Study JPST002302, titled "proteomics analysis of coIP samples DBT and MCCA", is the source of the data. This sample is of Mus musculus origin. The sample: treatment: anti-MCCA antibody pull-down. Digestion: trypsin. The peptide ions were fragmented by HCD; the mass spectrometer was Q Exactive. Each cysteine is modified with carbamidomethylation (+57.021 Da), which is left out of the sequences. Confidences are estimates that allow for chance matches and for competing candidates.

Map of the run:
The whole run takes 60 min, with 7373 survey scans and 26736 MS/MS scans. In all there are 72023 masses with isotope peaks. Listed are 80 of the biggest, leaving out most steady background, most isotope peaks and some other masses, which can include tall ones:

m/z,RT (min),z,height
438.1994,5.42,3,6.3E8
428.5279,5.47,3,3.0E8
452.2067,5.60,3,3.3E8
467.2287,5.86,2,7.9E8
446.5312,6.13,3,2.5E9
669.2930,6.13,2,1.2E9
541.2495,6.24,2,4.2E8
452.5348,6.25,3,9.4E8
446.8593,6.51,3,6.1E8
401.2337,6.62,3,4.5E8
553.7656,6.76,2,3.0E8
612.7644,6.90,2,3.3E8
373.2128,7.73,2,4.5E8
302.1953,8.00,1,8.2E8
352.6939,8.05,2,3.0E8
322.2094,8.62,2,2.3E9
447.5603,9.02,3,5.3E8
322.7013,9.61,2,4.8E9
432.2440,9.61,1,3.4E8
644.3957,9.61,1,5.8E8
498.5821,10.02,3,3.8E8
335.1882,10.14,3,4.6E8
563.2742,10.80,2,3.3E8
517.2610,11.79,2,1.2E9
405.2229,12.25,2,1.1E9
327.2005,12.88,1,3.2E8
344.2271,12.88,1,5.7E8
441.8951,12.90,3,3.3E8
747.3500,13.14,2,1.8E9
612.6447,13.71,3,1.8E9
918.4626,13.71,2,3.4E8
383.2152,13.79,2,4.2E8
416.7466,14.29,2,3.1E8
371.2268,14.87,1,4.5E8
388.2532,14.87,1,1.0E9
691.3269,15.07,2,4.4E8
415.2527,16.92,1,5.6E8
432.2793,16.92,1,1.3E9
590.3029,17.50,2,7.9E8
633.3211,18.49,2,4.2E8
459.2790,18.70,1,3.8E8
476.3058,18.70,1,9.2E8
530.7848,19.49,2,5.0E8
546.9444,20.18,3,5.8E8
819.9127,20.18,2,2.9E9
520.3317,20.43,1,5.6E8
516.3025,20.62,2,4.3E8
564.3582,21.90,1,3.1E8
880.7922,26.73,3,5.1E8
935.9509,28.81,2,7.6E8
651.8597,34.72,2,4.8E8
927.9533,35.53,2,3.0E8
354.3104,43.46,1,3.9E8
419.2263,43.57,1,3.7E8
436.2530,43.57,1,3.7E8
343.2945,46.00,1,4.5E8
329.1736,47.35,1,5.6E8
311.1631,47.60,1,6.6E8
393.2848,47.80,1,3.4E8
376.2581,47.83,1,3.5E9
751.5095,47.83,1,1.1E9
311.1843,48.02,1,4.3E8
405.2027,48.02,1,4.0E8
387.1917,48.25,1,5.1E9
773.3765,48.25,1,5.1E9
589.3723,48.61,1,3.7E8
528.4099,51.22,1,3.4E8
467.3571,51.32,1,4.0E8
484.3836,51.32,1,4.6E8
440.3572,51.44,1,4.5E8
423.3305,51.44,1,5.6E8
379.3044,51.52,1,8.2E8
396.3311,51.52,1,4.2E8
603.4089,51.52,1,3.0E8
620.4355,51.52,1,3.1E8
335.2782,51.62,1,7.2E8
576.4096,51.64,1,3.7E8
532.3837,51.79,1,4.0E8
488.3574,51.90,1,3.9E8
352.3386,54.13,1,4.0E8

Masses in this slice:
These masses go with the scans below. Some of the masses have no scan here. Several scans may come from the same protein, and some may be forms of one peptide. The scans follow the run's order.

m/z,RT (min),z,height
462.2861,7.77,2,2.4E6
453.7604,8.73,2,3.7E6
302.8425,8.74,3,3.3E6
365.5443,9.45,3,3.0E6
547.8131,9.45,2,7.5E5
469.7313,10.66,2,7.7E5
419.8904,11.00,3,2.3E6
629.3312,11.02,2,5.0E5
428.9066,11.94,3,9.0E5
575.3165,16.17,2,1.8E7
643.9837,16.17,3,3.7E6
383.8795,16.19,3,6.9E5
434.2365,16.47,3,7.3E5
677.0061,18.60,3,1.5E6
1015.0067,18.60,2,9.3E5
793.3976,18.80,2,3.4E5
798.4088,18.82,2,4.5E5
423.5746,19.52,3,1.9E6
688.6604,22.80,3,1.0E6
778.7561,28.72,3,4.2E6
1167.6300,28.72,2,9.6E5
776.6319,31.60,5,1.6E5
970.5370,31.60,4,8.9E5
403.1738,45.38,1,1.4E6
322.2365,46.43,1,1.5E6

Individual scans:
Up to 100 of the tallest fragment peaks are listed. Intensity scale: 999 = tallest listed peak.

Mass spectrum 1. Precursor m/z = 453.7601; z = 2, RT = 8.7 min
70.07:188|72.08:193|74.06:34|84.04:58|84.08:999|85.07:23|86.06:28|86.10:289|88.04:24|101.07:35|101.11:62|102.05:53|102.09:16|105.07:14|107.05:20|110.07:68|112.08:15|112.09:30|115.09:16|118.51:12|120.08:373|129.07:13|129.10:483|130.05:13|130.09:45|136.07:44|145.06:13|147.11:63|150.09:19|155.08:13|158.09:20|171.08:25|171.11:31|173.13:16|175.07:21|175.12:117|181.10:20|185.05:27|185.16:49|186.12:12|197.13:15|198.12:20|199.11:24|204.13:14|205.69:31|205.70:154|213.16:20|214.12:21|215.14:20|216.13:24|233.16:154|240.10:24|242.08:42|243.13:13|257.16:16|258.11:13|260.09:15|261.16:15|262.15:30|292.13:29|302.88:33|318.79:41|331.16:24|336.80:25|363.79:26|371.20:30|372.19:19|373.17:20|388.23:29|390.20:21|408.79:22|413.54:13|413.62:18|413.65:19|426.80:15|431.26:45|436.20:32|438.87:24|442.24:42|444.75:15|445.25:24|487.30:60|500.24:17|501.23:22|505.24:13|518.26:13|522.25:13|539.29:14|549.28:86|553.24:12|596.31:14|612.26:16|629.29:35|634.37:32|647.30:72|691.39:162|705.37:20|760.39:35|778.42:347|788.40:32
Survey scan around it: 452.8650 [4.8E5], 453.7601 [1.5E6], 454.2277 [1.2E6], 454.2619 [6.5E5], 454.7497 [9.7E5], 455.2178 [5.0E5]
Rank 1: KSGFVNVR, very high
Source protein: Titin (Ttn, A2ASS6)
Fragment assignments: 175.12 y1, 388.23 y3, 487.30 y4, 634.37 y5, 691.39 y6, 778.42 y7, 216.13 b2, 158.09 y1-NH3, 257.16 y2-NH3, 371.20 y3-NH3, 198.12 b2-H2O, 199.11 b2-NH3, 101.11 a1, 444.75 p-H2O++, 445.25 p-NH3++, 292.13 SGF internal, 72.08 Imm-V, 84.08 Imm-K-NH3, 112.09 Imm-R-NH3, 120.08 Imm-F

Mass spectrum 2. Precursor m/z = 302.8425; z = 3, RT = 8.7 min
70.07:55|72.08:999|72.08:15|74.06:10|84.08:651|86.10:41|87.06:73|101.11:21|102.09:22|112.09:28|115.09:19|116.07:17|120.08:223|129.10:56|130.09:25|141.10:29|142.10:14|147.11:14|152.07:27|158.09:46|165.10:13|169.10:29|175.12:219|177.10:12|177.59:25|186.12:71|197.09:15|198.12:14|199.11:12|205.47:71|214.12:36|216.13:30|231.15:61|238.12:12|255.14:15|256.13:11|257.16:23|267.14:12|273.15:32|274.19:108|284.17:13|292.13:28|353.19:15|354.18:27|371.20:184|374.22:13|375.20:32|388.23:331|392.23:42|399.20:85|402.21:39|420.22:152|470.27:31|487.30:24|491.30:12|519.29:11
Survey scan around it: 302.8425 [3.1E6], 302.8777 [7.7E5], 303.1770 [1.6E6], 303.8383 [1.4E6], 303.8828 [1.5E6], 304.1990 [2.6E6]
The same neutral mass as scan 1, at another charge and at about the same time. The peaks in common include that scan's b2, y1, y3 and y4.
Rank 1: KSGFVNVR, very high
Source protein: Titin (Ttn, A2ASS6)
Fragment assignments: 175.12 y1, 274.19 y2, 388.23 y3, 487.30 y4, 216.13 b2, 273.15 b3, 420.22 b4, 519.29 b5, 158.09 y1-NH3, 257.16 y2-NH3, 371.20 y3-NH3, 470.27 y4-NH3, 198.12 b2-H2O, 199.11 b2-NH3, 255.14 b3-H2O, 256.13 b3-NH3, 402.21 b4-H2O, 101.11 a1, 392.23 a4, 491.30 a5, 186.12 VN-CO internal, 214.12 VN internal, 292.13 SGF internal, 72.08 Imm-V, 84.08 Imm-K-NH3, 87.06 Imm-N, 112.09 Imm-R-NH3, 120.08 Imm-F

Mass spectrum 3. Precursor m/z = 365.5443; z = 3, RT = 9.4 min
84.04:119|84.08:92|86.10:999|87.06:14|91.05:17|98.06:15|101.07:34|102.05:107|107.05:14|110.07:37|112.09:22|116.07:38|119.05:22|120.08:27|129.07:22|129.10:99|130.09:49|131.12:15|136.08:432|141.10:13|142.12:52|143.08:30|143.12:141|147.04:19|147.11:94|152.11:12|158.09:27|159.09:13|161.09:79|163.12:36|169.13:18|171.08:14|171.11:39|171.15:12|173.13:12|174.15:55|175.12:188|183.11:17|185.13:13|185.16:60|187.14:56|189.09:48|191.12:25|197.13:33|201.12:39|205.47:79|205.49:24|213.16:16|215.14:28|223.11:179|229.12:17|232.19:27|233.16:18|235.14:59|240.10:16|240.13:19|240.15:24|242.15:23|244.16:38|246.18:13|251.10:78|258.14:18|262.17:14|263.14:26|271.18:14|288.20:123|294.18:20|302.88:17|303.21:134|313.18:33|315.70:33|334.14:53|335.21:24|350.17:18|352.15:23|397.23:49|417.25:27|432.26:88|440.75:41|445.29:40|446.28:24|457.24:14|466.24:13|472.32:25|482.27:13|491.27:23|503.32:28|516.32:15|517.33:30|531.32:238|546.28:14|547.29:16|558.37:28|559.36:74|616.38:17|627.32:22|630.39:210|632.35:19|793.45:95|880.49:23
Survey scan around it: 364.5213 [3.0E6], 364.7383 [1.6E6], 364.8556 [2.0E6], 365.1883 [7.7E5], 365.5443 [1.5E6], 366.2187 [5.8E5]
Rank 1: ITSYVVEKR, very high
Source protein: Titin (Ttn, A2ASS6)
Fragment assignments: 175.12 y1, 303.21 y2, 432.26 y3, 531.32 y4, 630.39 y5, 315.70 y5++, 793.45 y6, 397.23 y6++, 880.49 y7, 440.75 y7++, 491.27 y8++, 215.14 b2, 158.09 y1-NH3, 482.27 y8-H2O++, 197.13 b2-H2O, 187.14 a2, 161.09 TS-CO internal, 171.08 TS-H2O internal, 189.09 TS internal, 201.12 VE-CO internal, 223.11 SY-CO internal, 229.12 VE internal, 235.14 YV-CO internal, 240.13 EK-H2O internal, 251.10 SY internal, 258.14 EK internal, 263.14 YV internal, 334.14 TSY-H2O internal, 350.17 SYV internal, 352.15 TSY internal, 84.04 Imm-E-H2O, 84.08 Imm-K-NH3, 86.10 Imm-L/I, 102.05 Imm-E, 112.09 Imm-R-NH3, 136.08 Imm-Y

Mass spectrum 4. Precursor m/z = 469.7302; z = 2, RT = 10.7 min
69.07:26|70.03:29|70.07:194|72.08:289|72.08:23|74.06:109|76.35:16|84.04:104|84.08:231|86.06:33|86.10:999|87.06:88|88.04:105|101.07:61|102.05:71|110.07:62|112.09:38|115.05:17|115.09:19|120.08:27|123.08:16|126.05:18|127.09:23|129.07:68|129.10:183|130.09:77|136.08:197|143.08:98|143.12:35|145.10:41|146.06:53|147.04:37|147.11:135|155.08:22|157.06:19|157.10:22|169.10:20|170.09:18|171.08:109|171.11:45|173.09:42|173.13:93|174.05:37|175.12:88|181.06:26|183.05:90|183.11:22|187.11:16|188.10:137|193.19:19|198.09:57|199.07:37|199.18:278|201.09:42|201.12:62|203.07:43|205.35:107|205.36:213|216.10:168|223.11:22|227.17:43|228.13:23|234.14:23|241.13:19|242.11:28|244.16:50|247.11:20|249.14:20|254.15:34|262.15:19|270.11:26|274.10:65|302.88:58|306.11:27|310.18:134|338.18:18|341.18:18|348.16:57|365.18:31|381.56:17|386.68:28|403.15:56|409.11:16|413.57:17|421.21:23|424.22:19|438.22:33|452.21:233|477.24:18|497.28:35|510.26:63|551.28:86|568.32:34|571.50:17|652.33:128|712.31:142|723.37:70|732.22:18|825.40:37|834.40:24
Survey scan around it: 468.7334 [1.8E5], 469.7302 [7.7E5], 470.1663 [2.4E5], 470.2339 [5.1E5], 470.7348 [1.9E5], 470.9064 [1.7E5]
Rank 1: NTATVSW(+31.99)K, high
Source protein: Titin (Ttn, A2ASS6)
Fragment assignments: 147.11 y1, 365.18 y2, 452.21 y3, 551.28 y4, 652.33 y5, 723.37 y6, 216.10 b2, 129.10 y1-H2O, 130.09 y1-NH3, 348.16 y2-NH3, 198.09 b2-H2O, 199.07 b2-NH3, 270.11 b3-NH3, 87.06 a1, 188.10 a2, 72.08 Imm-V, 74.06 Imm-T, 84.08 Imm-K-NH3

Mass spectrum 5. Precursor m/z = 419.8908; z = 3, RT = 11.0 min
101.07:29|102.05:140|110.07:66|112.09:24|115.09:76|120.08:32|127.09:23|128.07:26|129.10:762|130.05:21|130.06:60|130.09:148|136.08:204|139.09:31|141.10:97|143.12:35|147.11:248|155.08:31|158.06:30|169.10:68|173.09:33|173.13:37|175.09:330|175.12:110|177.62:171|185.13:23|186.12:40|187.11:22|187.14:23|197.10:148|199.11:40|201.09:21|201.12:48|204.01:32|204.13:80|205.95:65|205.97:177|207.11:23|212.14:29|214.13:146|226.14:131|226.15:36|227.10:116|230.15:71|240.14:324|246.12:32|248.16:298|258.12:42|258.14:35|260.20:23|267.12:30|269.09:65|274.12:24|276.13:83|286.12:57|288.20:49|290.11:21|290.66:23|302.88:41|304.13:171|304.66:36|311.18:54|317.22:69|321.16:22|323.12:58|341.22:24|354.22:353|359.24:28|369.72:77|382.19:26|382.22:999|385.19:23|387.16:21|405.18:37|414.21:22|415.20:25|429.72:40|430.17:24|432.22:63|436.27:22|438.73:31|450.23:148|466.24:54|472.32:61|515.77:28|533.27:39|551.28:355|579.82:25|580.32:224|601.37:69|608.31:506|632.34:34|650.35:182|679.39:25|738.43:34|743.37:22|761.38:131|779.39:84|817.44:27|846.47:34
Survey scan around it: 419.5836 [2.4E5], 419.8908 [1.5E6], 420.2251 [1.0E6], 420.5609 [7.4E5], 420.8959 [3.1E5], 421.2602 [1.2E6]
Rank 1: GRPAPEVTW(+15.99)TK, high
Source protein: Titin (Ttn, A2ASS6)
Fragment assignments: 147.11 y1, 248.16 y2, 450.23 y3, 551.28 y4, 650.35 y5, 779.39 y6, 438.73 y7++, 214.13 b2, 311.18 b3, 382.22 b4, 240.14 b5++, 608.31 b6, 304.66 b6++, 129.10 y1-H2O, 130.09 y1-NH3, 230.15 y2-H2O, 432.22 y3-H2O, 533.27 y4-H2O, 632.34 y5-H2O, 761.38 y6-H2O, 429.72 y7-H2O++, 197.10 b2-NH3, 354.22 a4, 580.32 a6, 414.21 p-NH3+++, 141.10 PA-CO internal, 169.10 PA internal, 173.13 VT-CO internal, 199.11 PE-CO internal, 201.12 VT internal, 227.10 PE internal, 276.13 TW(+15.99)-CO internal, 286.12 TW(+15.99)-H2O internal, 304.13 TW(+15.99) internal, 387.16 TW(+15.99)T-H2O internal, 405.18 TW(+15.99)T internal, 102.05 Imm-E, 112.09 Imm-R-NH3

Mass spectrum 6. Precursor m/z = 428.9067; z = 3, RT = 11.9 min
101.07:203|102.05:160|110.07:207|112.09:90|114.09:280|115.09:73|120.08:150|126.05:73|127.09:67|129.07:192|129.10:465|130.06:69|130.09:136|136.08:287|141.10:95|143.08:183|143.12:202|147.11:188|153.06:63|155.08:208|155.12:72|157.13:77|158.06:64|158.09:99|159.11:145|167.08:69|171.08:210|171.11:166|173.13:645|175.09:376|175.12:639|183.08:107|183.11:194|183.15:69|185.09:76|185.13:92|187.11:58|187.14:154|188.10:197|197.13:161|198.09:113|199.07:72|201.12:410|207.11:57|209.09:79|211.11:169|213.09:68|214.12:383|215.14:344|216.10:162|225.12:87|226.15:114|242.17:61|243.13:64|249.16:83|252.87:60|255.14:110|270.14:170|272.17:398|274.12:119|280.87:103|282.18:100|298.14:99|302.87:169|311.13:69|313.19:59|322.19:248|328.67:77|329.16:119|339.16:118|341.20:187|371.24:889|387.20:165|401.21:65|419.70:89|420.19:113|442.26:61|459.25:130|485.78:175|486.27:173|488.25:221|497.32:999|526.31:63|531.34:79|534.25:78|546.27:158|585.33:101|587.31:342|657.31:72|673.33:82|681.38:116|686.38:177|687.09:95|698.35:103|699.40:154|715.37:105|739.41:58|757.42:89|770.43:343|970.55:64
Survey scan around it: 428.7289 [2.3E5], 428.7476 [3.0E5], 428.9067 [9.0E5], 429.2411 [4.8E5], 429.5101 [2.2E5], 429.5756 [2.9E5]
Rank 1: NTVSLAW(+15.99)PKPR, high
Source protein: Titin (Ttn, A2ASS6)
Fragment assignments: 175.12 y1, 272.17 y2, 497.32 y4, 249.16 y4++, 699.40 y5, 770.43 y6, 442.26 y7++, 970.55 y8, 485.78 y8++, 216.10 b2, 158.09 y1-NH3, 255.14 y2-NH3, 526.31 y9-H2O++, 198.09 b2-H2O, 199.07 b2-NH3, 298.14 b3-NH3, 188.10 a2, 387.20 LAW(+15.99) internal, 112.09 Imm-R-NH3

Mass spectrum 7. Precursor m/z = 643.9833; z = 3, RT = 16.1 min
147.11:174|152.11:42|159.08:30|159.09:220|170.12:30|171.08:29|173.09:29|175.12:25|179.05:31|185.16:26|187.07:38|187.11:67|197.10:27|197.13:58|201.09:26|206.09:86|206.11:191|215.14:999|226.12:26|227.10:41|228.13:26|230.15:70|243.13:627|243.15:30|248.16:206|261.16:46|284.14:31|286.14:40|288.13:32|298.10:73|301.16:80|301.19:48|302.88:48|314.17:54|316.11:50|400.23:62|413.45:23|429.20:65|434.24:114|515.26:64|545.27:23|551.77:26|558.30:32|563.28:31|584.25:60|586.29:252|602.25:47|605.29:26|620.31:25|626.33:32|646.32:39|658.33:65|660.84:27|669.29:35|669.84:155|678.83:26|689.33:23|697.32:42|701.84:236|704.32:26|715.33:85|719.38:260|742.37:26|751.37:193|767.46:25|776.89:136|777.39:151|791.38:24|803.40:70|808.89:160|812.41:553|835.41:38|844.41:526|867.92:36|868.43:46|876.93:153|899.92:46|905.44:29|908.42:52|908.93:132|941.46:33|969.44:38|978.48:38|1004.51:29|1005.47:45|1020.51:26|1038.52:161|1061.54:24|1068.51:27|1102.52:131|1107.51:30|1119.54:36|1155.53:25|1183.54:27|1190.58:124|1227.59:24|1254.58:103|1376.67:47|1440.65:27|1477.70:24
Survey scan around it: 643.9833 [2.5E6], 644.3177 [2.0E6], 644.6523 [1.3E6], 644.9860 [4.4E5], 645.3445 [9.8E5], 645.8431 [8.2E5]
Rank 1: LEADVSGRPPPTM(+15.99)EWTK, very high
Source protein: Titin (Ttn, A2ASS6)
Fragment assignments: 147.11 y1, 248.16 y2, 434.24 y3, 563.28 y4, 908.42 y7, 1005.47 y8, 1102.52 y9, 551.77 y9++, 658.33 y11++, 701.84 y12++, 751.37 y13++, 808.89 y14++, 844.41 y15++, 908.93 y16++, 243.13 b2, 314.17 b3, 429.20 b4, 230.15 y2-H2O, 545.27 y4-H2O, 646.32 y5-CH4SO, 941.46 y8-CH4SO, 1038.52 y9-CH4SO, 626.33 y11-CH4SO++, 669.84 y12-CH4SO++, 719.38 y13-CH4SO++, 742.37 y13-H2O++, 776.89 y14-CH4SO++, 812.41 y15-CH4SO++, 835.41 y15-H2O++, 876.93 y16-CH4SO++, 899.92 y16-H2O++, 1004.51 b10-H2O, 215.14 a2, 159.08 AD-CO internal, 173.09 EA-CO internal, 187.07 AD internal, 187.11 VS internal, 201.09 EA internal, 286.14 ADV internal, 288.13 WT internal, 298.10 EAD-H2O internal, 301.16 SGR internal, 316.11 EAD internal, 400.23 VSGR internal, 669.29 PPPTM(+15.99)E internal, 159.09 Imm-W, 777.39 y14-CH4SO++ iso1

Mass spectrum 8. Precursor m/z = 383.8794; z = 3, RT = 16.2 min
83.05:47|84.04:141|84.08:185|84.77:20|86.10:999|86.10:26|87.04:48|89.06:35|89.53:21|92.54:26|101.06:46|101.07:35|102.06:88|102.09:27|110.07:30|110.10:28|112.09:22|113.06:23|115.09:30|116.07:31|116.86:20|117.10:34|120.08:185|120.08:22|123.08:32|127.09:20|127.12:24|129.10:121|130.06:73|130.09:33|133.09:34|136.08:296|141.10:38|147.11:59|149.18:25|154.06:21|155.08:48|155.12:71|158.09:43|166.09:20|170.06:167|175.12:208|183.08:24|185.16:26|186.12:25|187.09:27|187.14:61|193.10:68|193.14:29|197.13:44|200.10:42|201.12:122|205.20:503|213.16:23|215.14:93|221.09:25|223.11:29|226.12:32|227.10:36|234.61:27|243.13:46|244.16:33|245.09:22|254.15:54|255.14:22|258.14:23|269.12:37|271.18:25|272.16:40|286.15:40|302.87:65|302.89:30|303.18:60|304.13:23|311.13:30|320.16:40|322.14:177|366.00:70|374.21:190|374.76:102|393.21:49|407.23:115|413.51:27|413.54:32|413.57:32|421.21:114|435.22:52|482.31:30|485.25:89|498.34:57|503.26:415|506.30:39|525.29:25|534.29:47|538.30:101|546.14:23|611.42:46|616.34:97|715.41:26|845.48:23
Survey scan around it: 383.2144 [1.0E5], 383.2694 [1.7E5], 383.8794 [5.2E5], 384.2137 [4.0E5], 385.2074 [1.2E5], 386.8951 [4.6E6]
Rank 1: ITGYVIEAQR, very high
Source protein: Titin (Ttn, A2ASS6)
Fragment assignments: 175.12 y1, 303.18 y2, 374.21 y3, 503.26 y4, 616.34 y5, 715.41 y6, 215.14 b2, 272.16 b3, 435.22 b4, 534.29 b5, 158.09 y1-NH3, 286.15 y2-NH3, 485.25 y4-H2O, 197.13 b2-H2O, 254.15 b3-H2O, 187.14 a2, 244.16 a3, 407.23 a4, 506.30 a5, 304.13 TGY-H2O internal, 320.16 GYV internal, 322.14 TGY internal, 421.21 TGYV internal, 84.04 Imm-E-H2O, 86.10 Imm-L/I, 101.07 Imm-Q, 102.06 Imm-E, 112.09 Imm-R-NH3, 136.08 Imm-Y

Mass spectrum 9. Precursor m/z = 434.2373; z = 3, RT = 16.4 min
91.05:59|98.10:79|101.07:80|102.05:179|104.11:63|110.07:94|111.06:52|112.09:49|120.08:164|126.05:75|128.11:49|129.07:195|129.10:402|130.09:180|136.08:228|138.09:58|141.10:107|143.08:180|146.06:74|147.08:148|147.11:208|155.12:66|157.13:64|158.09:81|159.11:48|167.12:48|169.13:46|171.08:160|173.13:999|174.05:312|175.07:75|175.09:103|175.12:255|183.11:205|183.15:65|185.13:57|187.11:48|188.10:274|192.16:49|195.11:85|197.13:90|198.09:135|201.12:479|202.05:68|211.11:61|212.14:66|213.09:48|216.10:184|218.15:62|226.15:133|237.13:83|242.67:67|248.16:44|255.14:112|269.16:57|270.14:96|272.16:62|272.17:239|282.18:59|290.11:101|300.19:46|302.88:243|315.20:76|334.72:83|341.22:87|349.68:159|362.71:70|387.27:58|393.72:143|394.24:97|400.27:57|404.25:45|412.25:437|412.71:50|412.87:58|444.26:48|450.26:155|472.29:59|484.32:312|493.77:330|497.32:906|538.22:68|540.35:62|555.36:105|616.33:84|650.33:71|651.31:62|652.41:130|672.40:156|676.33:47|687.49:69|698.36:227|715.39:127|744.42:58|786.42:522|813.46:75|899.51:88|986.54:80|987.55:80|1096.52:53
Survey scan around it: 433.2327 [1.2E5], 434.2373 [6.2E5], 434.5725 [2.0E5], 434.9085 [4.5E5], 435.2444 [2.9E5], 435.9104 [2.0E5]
Against scan 6, the neutral mass is about 15.99 Da heavier. Recurring here: scan 6's b2, y1, y2 and y4. Moved by the same mass, divided by the ion's charge: that scan's y5 to 715.39, y6 to 786.42, y7++ to 450.26, y8 to 986.54, y8++ to 493.77.
Rank 1: NTVSLAW(+31.99)PKPR, high
Source protein: Titin (Ttn, A2ASS6)
Fragment assignments: 175.12 y1, 272.17 y2, 400.27 y3, 497.32 y4, 715.39 y5, 786.42 y6, 393.72 y6++, 899.51 y7, 450.26 y7++, 986.54 y8, 493.77 y8++, 216.10 b2, 158.09 y1-NH3, 255.14 y2-NH3, 698.36 y5-NH3, 349.68 y5-NH3++, 198.09 b2-H2O, 188.10 a2, 282.18 VSL-H2O internal, 300.19 VSL internal, 112.09 Imm-R-NH3, 987.55 y8 iso1

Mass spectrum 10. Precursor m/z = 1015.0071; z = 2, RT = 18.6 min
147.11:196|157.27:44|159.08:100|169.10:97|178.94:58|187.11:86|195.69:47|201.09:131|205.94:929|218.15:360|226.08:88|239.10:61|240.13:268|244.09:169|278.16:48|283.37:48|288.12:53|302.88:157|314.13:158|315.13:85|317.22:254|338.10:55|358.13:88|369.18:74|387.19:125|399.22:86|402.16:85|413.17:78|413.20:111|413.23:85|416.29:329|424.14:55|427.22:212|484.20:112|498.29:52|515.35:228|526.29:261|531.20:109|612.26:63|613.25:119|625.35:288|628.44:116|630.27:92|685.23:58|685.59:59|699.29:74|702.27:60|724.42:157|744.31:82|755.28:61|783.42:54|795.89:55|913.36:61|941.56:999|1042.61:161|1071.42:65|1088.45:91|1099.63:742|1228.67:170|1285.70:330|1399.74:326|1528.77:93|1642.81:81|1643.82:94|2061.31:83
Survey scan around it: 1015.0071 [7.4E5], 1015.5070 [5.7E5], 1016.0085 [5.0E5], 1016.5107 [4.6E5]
Rank 1: VSAENENGEGTPSEIVVVAK, very high
Source protein: Titin (Ttn, A2ASS6)
Fragment assignments: 147.11 y1, 218.15 y2, 317.22 y3, 416.29 y4, 515.35 y5, 628.44 y6, 941.56 y9, 1042.61 y10, 1099.63 y11, 1228.67 y12, 1285.70 y13, 1399.74 y14, 1528.77 y15, 1642.81 y16, 187.11 b2, 387.19 b4, 630.27 b6, 744.31 b7, 1088.45 b11, 169.10 b2-H2O, 240.13 b3-H2O, 369.18 b4-H2O, 484.20 b5-NH3, 612.26 b6-H2O, 613.25 b6-NH3, 913.36 b9-NH3, 1071.42 b11-NH3, 159.08 SA internal, 201.09 AE internal, 226.08 EN-H2O internal, 244.09 EN internal, 288.12 SAE internal, 314.13 PSE internal, 315.13 AEN internal, 358.13 NEN internal, 402.16 SAEN internal, 427.22 PSEI internal, 526.29 PSEIV internal, 625.35 PSEIVV internal, 1643.82 y16 iso1

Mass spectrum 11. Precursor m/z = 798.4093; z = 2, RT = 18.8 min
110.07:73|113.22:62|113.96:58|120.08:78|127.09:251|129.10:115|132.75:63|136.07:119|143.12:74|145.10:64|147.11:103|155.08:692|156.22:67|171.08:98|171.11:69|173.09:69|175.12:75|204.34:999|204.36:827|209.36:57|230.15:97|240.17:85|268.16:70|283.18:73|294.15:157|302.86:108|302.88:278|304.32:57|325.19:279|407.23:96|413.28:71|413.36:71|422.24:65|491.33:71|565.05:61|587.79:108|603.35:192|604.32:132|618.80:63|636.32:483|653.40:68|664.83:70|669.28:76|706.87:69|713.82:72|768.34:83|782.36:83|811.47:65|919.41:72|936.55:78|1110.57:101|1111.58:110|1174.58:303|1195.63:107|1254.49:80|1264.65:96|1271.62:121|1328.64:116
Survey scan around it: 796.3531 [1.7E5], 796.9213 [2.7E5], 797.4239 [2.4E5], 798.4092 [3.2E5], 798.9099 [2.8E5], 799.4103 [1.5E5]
Rank 1: (+26.02)-AGIGPPSDASNPVLM(+15.99)K, moderate
Source protein: Titin (Ttn, A2ASS6), if the peptide is right
Fragment assignments: 147.11 y1, 294.15 y2, 407.23 y3, 603.35 y5, 1174.58 y11, 587.79 y11++, 1271.62 y12, 636.32 y12++, 1328.64 y13, 664.83 y13++, 155.08 b2, 268.16 b3, 325.19 b4, 422.24 b5, 129.10 y1-H2O, 230.15 y2-CH4SO, 653.40 y6-CH4SO, 811.47 y8-CH4SO, 1110.57 y11-CH4SO, 604.32 y12-CH4SO++, 1264.65 y13-CH4SO, 127.09 a2, 240.17 a3

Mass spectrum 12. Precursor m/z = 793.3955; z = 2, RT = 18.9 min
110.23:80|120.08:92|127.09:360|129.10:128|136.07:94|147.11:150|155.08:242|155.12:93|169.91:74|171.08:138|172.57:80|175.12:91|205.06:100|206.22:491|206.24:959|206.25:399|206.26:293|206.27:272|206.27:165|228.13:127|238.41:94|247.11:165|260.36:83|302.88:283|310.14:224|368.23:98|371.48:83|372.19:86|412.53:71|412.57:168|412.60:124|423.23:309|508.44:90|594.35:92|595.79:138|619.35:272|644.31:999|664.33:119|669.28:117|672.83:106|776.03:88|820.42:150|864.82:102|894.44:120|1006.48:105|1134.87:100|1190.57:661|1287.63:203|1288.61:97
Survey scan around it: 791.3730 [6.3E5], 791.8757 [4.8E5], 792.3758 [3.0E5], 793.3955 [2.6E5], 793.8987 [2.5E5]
Rank 1: AGIGPPSDASNPVLM(+31.99)K, high
Source protein: Titin (Ttn, A2ASS6)
Fragment assignments: 147.11 y1, 310.14 y2, 423.23 y3, 619.35 y5, 820.42 y7, 1006.48 y9, 1190.57 y11, 595.79 y11++, 1287.63 y12, 644.31 y12++, 672.83 y13++, 129.10 y1-H2O, 228.13 GIG internal

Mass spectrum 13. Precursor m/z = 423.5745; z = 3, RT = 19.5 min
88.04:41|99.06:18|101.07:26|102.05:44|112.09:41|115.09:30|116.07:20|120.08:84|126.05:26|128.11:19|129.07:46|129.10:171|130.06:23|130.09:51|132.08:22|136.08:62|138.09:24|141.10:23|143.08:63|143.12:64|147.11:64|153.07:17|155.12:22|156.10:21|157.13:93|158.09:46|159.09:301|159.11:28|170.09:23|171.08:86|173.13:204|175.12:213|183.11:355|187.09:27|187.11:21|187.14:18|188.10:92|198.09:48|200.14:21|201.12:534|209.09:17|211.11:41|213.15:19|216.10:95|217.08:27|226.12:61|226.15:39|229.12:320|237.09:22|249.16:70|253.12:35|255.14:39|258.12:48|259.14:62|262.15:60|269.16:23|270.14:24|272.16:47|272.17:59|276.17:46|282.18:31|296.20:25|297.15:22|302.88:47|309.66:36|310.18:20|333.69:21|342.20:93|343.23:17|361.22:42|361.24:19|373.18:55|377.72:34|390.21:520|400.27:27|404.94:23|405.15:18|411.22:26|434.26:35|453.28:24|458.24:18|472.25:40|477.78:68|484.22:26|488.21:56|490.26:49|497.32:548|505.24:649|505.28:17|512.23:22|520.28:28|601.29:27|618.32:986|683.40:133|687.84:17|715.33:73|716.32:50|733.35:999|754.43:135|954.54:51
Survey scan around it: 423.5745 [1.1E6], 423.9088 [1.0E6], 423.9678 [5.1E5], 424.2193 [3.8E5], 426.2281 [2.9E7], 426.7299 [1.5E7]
Against scan 6, the neutral mass is about 16.00 Da lighter. The peaks in common include that scan's b2, y1, y2, y4 and y4++. Shifted by that mass, divided by the ion's charge: scan 6's y5 to 683.40, y6 to 754.43, y7++ to 434.26, y8 to 954.54, y8++ to 477.78.
Rank 1: NTVSLAWPKPR, very high
Source protein: Titin (Ttn, A2ASS6)
Fragment assignments: 175.12 y1, 272.17 y2, 400.27 y3, 497.32 y4, 249.16 y4++, 683.40 y5, 342.20 y5++, 754.43 y6, 377.72 y6++, 434.26 y7++, 954.54 y8, 477.78 y8++, 216.10 b2, 158.09 y1-NH3, 255.14 y2-NH3, 333.69 y5-NH3++, 198.09 b2-H2O, 297.15 b3-H2O, 188.10 a2, 272.16 SLA internal, 458.24 SLAW internal, 112.09 Imm-R-NH3, 159.09 Imm-W

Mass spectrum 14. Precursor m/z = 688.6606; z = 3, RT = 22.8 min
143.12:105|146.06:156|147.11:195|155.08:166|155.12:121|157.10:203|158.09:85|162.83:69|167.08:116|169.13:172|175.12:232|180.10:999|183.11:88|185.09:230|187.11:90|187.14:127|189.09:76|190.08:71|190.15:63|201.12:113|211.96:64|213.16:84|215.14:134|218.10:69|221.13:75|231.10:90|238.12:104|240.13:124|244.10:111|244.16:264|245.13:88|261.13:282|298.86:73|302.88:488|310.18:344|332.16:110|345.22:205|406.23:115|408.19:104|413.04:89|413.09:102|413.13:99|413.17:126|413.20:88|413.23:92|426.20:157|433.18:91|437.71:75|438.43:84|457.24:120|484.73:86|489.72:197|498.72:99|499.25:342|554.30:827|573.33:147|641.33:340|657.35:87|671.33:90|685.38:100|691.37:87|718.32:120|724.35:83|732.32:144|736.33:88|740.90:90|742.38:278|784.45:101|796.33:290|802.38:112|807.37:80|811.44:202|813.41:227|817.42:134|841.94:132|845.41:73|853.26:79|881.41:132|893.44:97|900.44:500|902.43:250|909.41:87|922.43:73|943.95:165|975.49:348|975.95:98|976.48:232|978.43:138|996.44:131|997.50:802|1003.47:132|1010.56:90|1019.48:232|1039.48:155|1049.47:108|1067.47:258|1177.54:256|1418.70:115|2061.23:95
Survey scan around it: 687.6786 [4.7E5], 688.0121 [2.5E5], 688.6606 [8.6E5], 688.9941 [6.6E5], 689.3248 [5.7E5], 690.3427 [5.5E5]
Rank 1: no confident match

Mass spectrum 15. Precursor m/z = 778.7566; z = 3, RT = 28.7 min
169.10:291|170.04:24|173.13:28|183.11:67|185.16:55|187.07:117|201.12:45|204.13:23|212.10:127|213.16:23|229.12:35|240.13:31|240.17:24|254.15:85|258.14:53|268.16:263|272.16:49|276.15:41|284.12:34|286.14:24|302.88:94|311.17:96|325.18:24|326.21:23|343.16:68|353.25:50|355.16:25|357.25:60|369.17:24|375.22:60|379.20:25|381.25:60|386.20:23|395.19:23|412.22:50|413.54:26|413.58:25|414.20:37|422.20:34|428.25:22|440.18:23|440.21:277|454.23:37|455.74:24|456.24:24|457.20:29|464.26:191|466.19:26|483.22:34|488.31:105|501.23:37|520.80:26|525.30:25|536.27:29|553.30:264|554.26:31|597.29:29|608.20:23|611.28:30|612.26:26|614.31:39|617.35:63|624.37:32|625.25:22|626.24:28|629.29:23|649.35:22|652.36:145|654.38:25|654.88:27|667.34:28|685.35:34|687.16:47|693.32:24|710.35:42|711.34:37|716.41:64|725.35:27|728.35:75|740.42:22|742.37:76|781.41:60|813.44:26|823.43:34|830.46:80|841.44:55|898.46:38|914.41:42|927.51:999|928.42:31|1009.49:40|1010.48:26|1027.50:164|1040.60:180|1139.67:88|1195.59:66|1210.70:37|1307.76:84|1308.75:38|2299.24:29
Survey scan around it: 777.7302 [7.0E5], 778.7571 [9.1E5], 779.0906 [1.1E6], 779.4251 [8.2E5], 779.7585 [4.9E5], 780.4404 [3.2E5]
Rank 1: ISAINDAGVGEPAVIPNVEIVEK, very high
Source protein: Titin (Ttn, A2ASS6)
Fragment assignments: 276.15 y2, 375.22 y3, 488.31 y4, 617.35 y5, 716.41 y6, 830.46 y7, 927.51 y8, 464.26 y8++, 1040.60 y9, 520.80 y9++, 1139.67 y10, 1210.70 y11, 1307.76 y12, 654.38 y12++, 201.12 b2, 272.16 b3, 614.31 b6, 685.35 b7, 742.37 b8, 841.44 b9, 898.46 b10, 1027.50 b11, 1195.59 b13, 258.14 y2-H2O, 813.44 y7-NH3, 455.74 y8-NH3++, 183.11 b2-H2O, 254.15 b3-H2O, 597.29 b6-NH3, 667.34 b7-H2O, 725.35 b8-NH3, 823.43 b9-H2O, 1009.49 b11-H2O, 1010.48 b11-NH3, 173.13 a2, 169.10 PA internal, 185.16 VI-CO internal, 187.07 DA internal, 212.10 PN internal, 213.16 VI internal, 229.12 VE internal, 268.16 PAV internal, 284.12 GEP internal, 286.14 VGE internal, 311.17 PNV internal, 325.18 IPN internal, 343.16 IND internal, 355.16 GEPA internal, 381.25 PAVI internal, 386.20 SAIN internal, 414.20 AIND internal, 440.21 PNVE internal, 456.24 NVEI internal, 553.30 PNVEI internal, 652.36 PNVEIV internal, 654.88 y12++ iso1

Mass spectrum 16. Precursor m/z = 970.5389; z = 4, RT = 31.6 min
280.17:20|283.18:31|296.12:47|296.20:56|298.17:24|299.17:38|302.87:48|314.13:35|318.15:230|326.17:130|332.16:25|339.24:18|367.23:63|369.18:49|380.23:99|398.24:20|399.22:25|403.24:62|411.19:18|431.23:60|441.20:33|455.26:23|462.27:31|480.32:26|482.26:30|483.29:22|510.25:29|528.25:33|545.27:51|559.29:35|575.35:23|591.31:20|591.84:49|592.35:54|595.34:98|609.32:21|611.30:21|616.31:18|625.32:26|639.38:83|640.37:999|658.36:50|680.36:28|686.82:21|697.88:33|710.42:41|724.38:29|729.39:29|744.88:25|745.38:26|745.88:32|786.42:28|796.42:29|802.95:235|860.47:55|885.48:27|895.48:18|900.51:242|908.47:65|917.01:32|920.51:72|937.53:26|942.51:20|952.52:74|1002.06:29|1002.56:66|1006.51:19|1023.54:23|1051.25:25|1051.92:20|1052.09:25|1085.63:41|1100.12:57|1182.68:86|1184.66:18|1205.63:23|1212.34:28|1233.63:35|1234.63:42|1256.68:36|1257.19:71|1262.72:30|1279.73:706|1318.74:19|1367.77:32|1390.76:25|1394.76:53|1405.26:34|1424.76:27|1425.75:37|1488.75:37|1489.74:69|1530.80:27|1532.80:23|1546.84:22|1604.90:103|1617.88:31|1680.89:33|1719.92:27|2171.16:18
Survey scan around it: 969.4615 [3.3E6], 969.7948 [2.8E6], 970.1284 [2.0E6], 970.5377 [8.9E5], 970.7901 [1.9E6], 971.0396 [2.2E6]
Rank 1: VM(+15.99)AINLAGVGKPSLPSEPVVALDPIDPPGKPEVISVTR, very high
Source protein: Titin (Ttn, A2ASS6)
Fragment assignments: 462.27 y4, 575.35 y5, 900.51 y8, 1085.63 y10, 1182.68 y11, 591.84 y11++, 1279.73 y12, 640.37 y12++, 1394.76 y13, 697.88 y13++, 1604.90 y15, 802.95 y15++, 1719.92 y16, 860.47 y16++, 917.01 y17++, 952.52 y18++, 1002.06 y19++, 1100.12 y21++, 1256.68 y24++, 1405.26 y27++, 318.15 b3, 431.23 b4, 545.27 b5, 658.36 b6, 729.39 b7, 786.42 b8, 885.48 b9, 942.51 b10, 1367.77 b14, 1680.89 b17, 367.23 b4-CH4SO, 528.25 b5-NH3, 403.24 a4, 280.17 PSL-H2O internal, 283.18 GKP internal, 296.12 PSE-H2O internal, 296.20 PVV internal, 298.17 PSL internal, 299.17 AIN internal, 314.13 PSE internal, 326.17 EPV internal, 332.16 M(+15.99)AI internal, 380.23 PPGK internal, 399.22 VALD internal, 411.19 PSEP internal, 441.20 DPID internal, 480.32 PVVAL internal, 482.26 PSLPS internal, 510.25 PSEPV internal, 595.34 PVVALD internal, 609.32 PSEPVV internal, 611.30 PSLPSE internal, 592.35 y11++ iso1, 1002.56 y19++ iso1, 1257.19 y24++ iso1

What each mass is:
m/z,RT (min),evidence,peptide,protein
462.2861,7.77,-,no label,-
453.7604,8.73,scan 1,KSGFVNVR,Ttn
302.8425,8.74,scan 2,KSGFVNVR,Ttn
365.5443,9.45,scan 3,ITSYVVEKR,Ttn
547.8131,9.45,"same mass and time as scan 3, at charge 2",ITSYVVEKR,Ttn
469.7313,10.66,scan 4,NTATVSW(+31.99)K,Ttn
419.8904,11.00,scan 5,GRPAPEVTW(+15.99)TK,Ttn
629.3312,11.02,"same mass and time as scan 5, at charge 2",GRPAPEVTW(+15.99)TK,Ttn
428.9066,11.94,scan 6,NTVSLAW(+15.99)PKPR,Ttn
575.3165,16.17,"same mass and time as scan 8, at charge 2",ITGYVIEAQR,Ttn
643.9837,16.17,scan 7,LEADVSGRPPPTM(+15.99)EWTK,Ttn
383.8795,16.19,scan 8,ITGYVIEAQR,Ttn
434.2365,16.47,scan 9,NTVSLAW(+31.99)PKPR,Ttn
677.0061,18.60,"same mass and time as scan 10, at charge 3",VSAENENGEGTPSEIVVVAK,Ttn
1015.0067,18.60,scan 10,VSAENENGEGTPSEIVVVAK,Ttn
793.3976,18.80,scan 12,AGIGPPSDASNPVLM(+31.99)K,Ttn
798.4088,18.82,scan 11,(+26.02)-AGIGPPSDASNPVLM(+15.99)K (uncertain),"Ttn, if the peptide is right"
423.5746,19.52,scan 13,NTVSLAWPKPR,Ttn
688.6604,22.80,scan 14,no label,-
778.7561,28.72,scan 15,ISAINDAGVGEPAVIPNVEIVEK,Ttn
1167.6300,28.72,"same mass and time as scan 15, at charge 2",ISAINDAGVGEPAVIPNVEIVEK,Ttn
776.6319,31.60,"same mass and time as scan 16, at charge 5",VM(+15.99)AINLAGVGKPSLPSEPVVALDPIDPPGKPEVISVTR,Ttn
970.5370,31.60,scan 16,VM(+15.99)AINLAGVGKPSLPSEPVVALDPIDPPGKPEVISVTR,Ttn
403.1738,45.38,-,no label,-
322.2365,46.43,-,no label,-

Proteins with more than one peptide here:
- Scans 1, 2, 3, 4, 5, 6, 7, 8, 9, 10, 12, 13, 15 and 16: 11 peptides of Titin (Ttn, A2ASS6). These scans cover residues 21744-21763, 22039-22076, 22375-22382, 22441-22456, 22537-22559, 22591-22601, 22645-22652, 22768-22778, 22785-22794, 23177-23185 and 23270-23286 of its 35213 residues. Scan 11 may belong here too.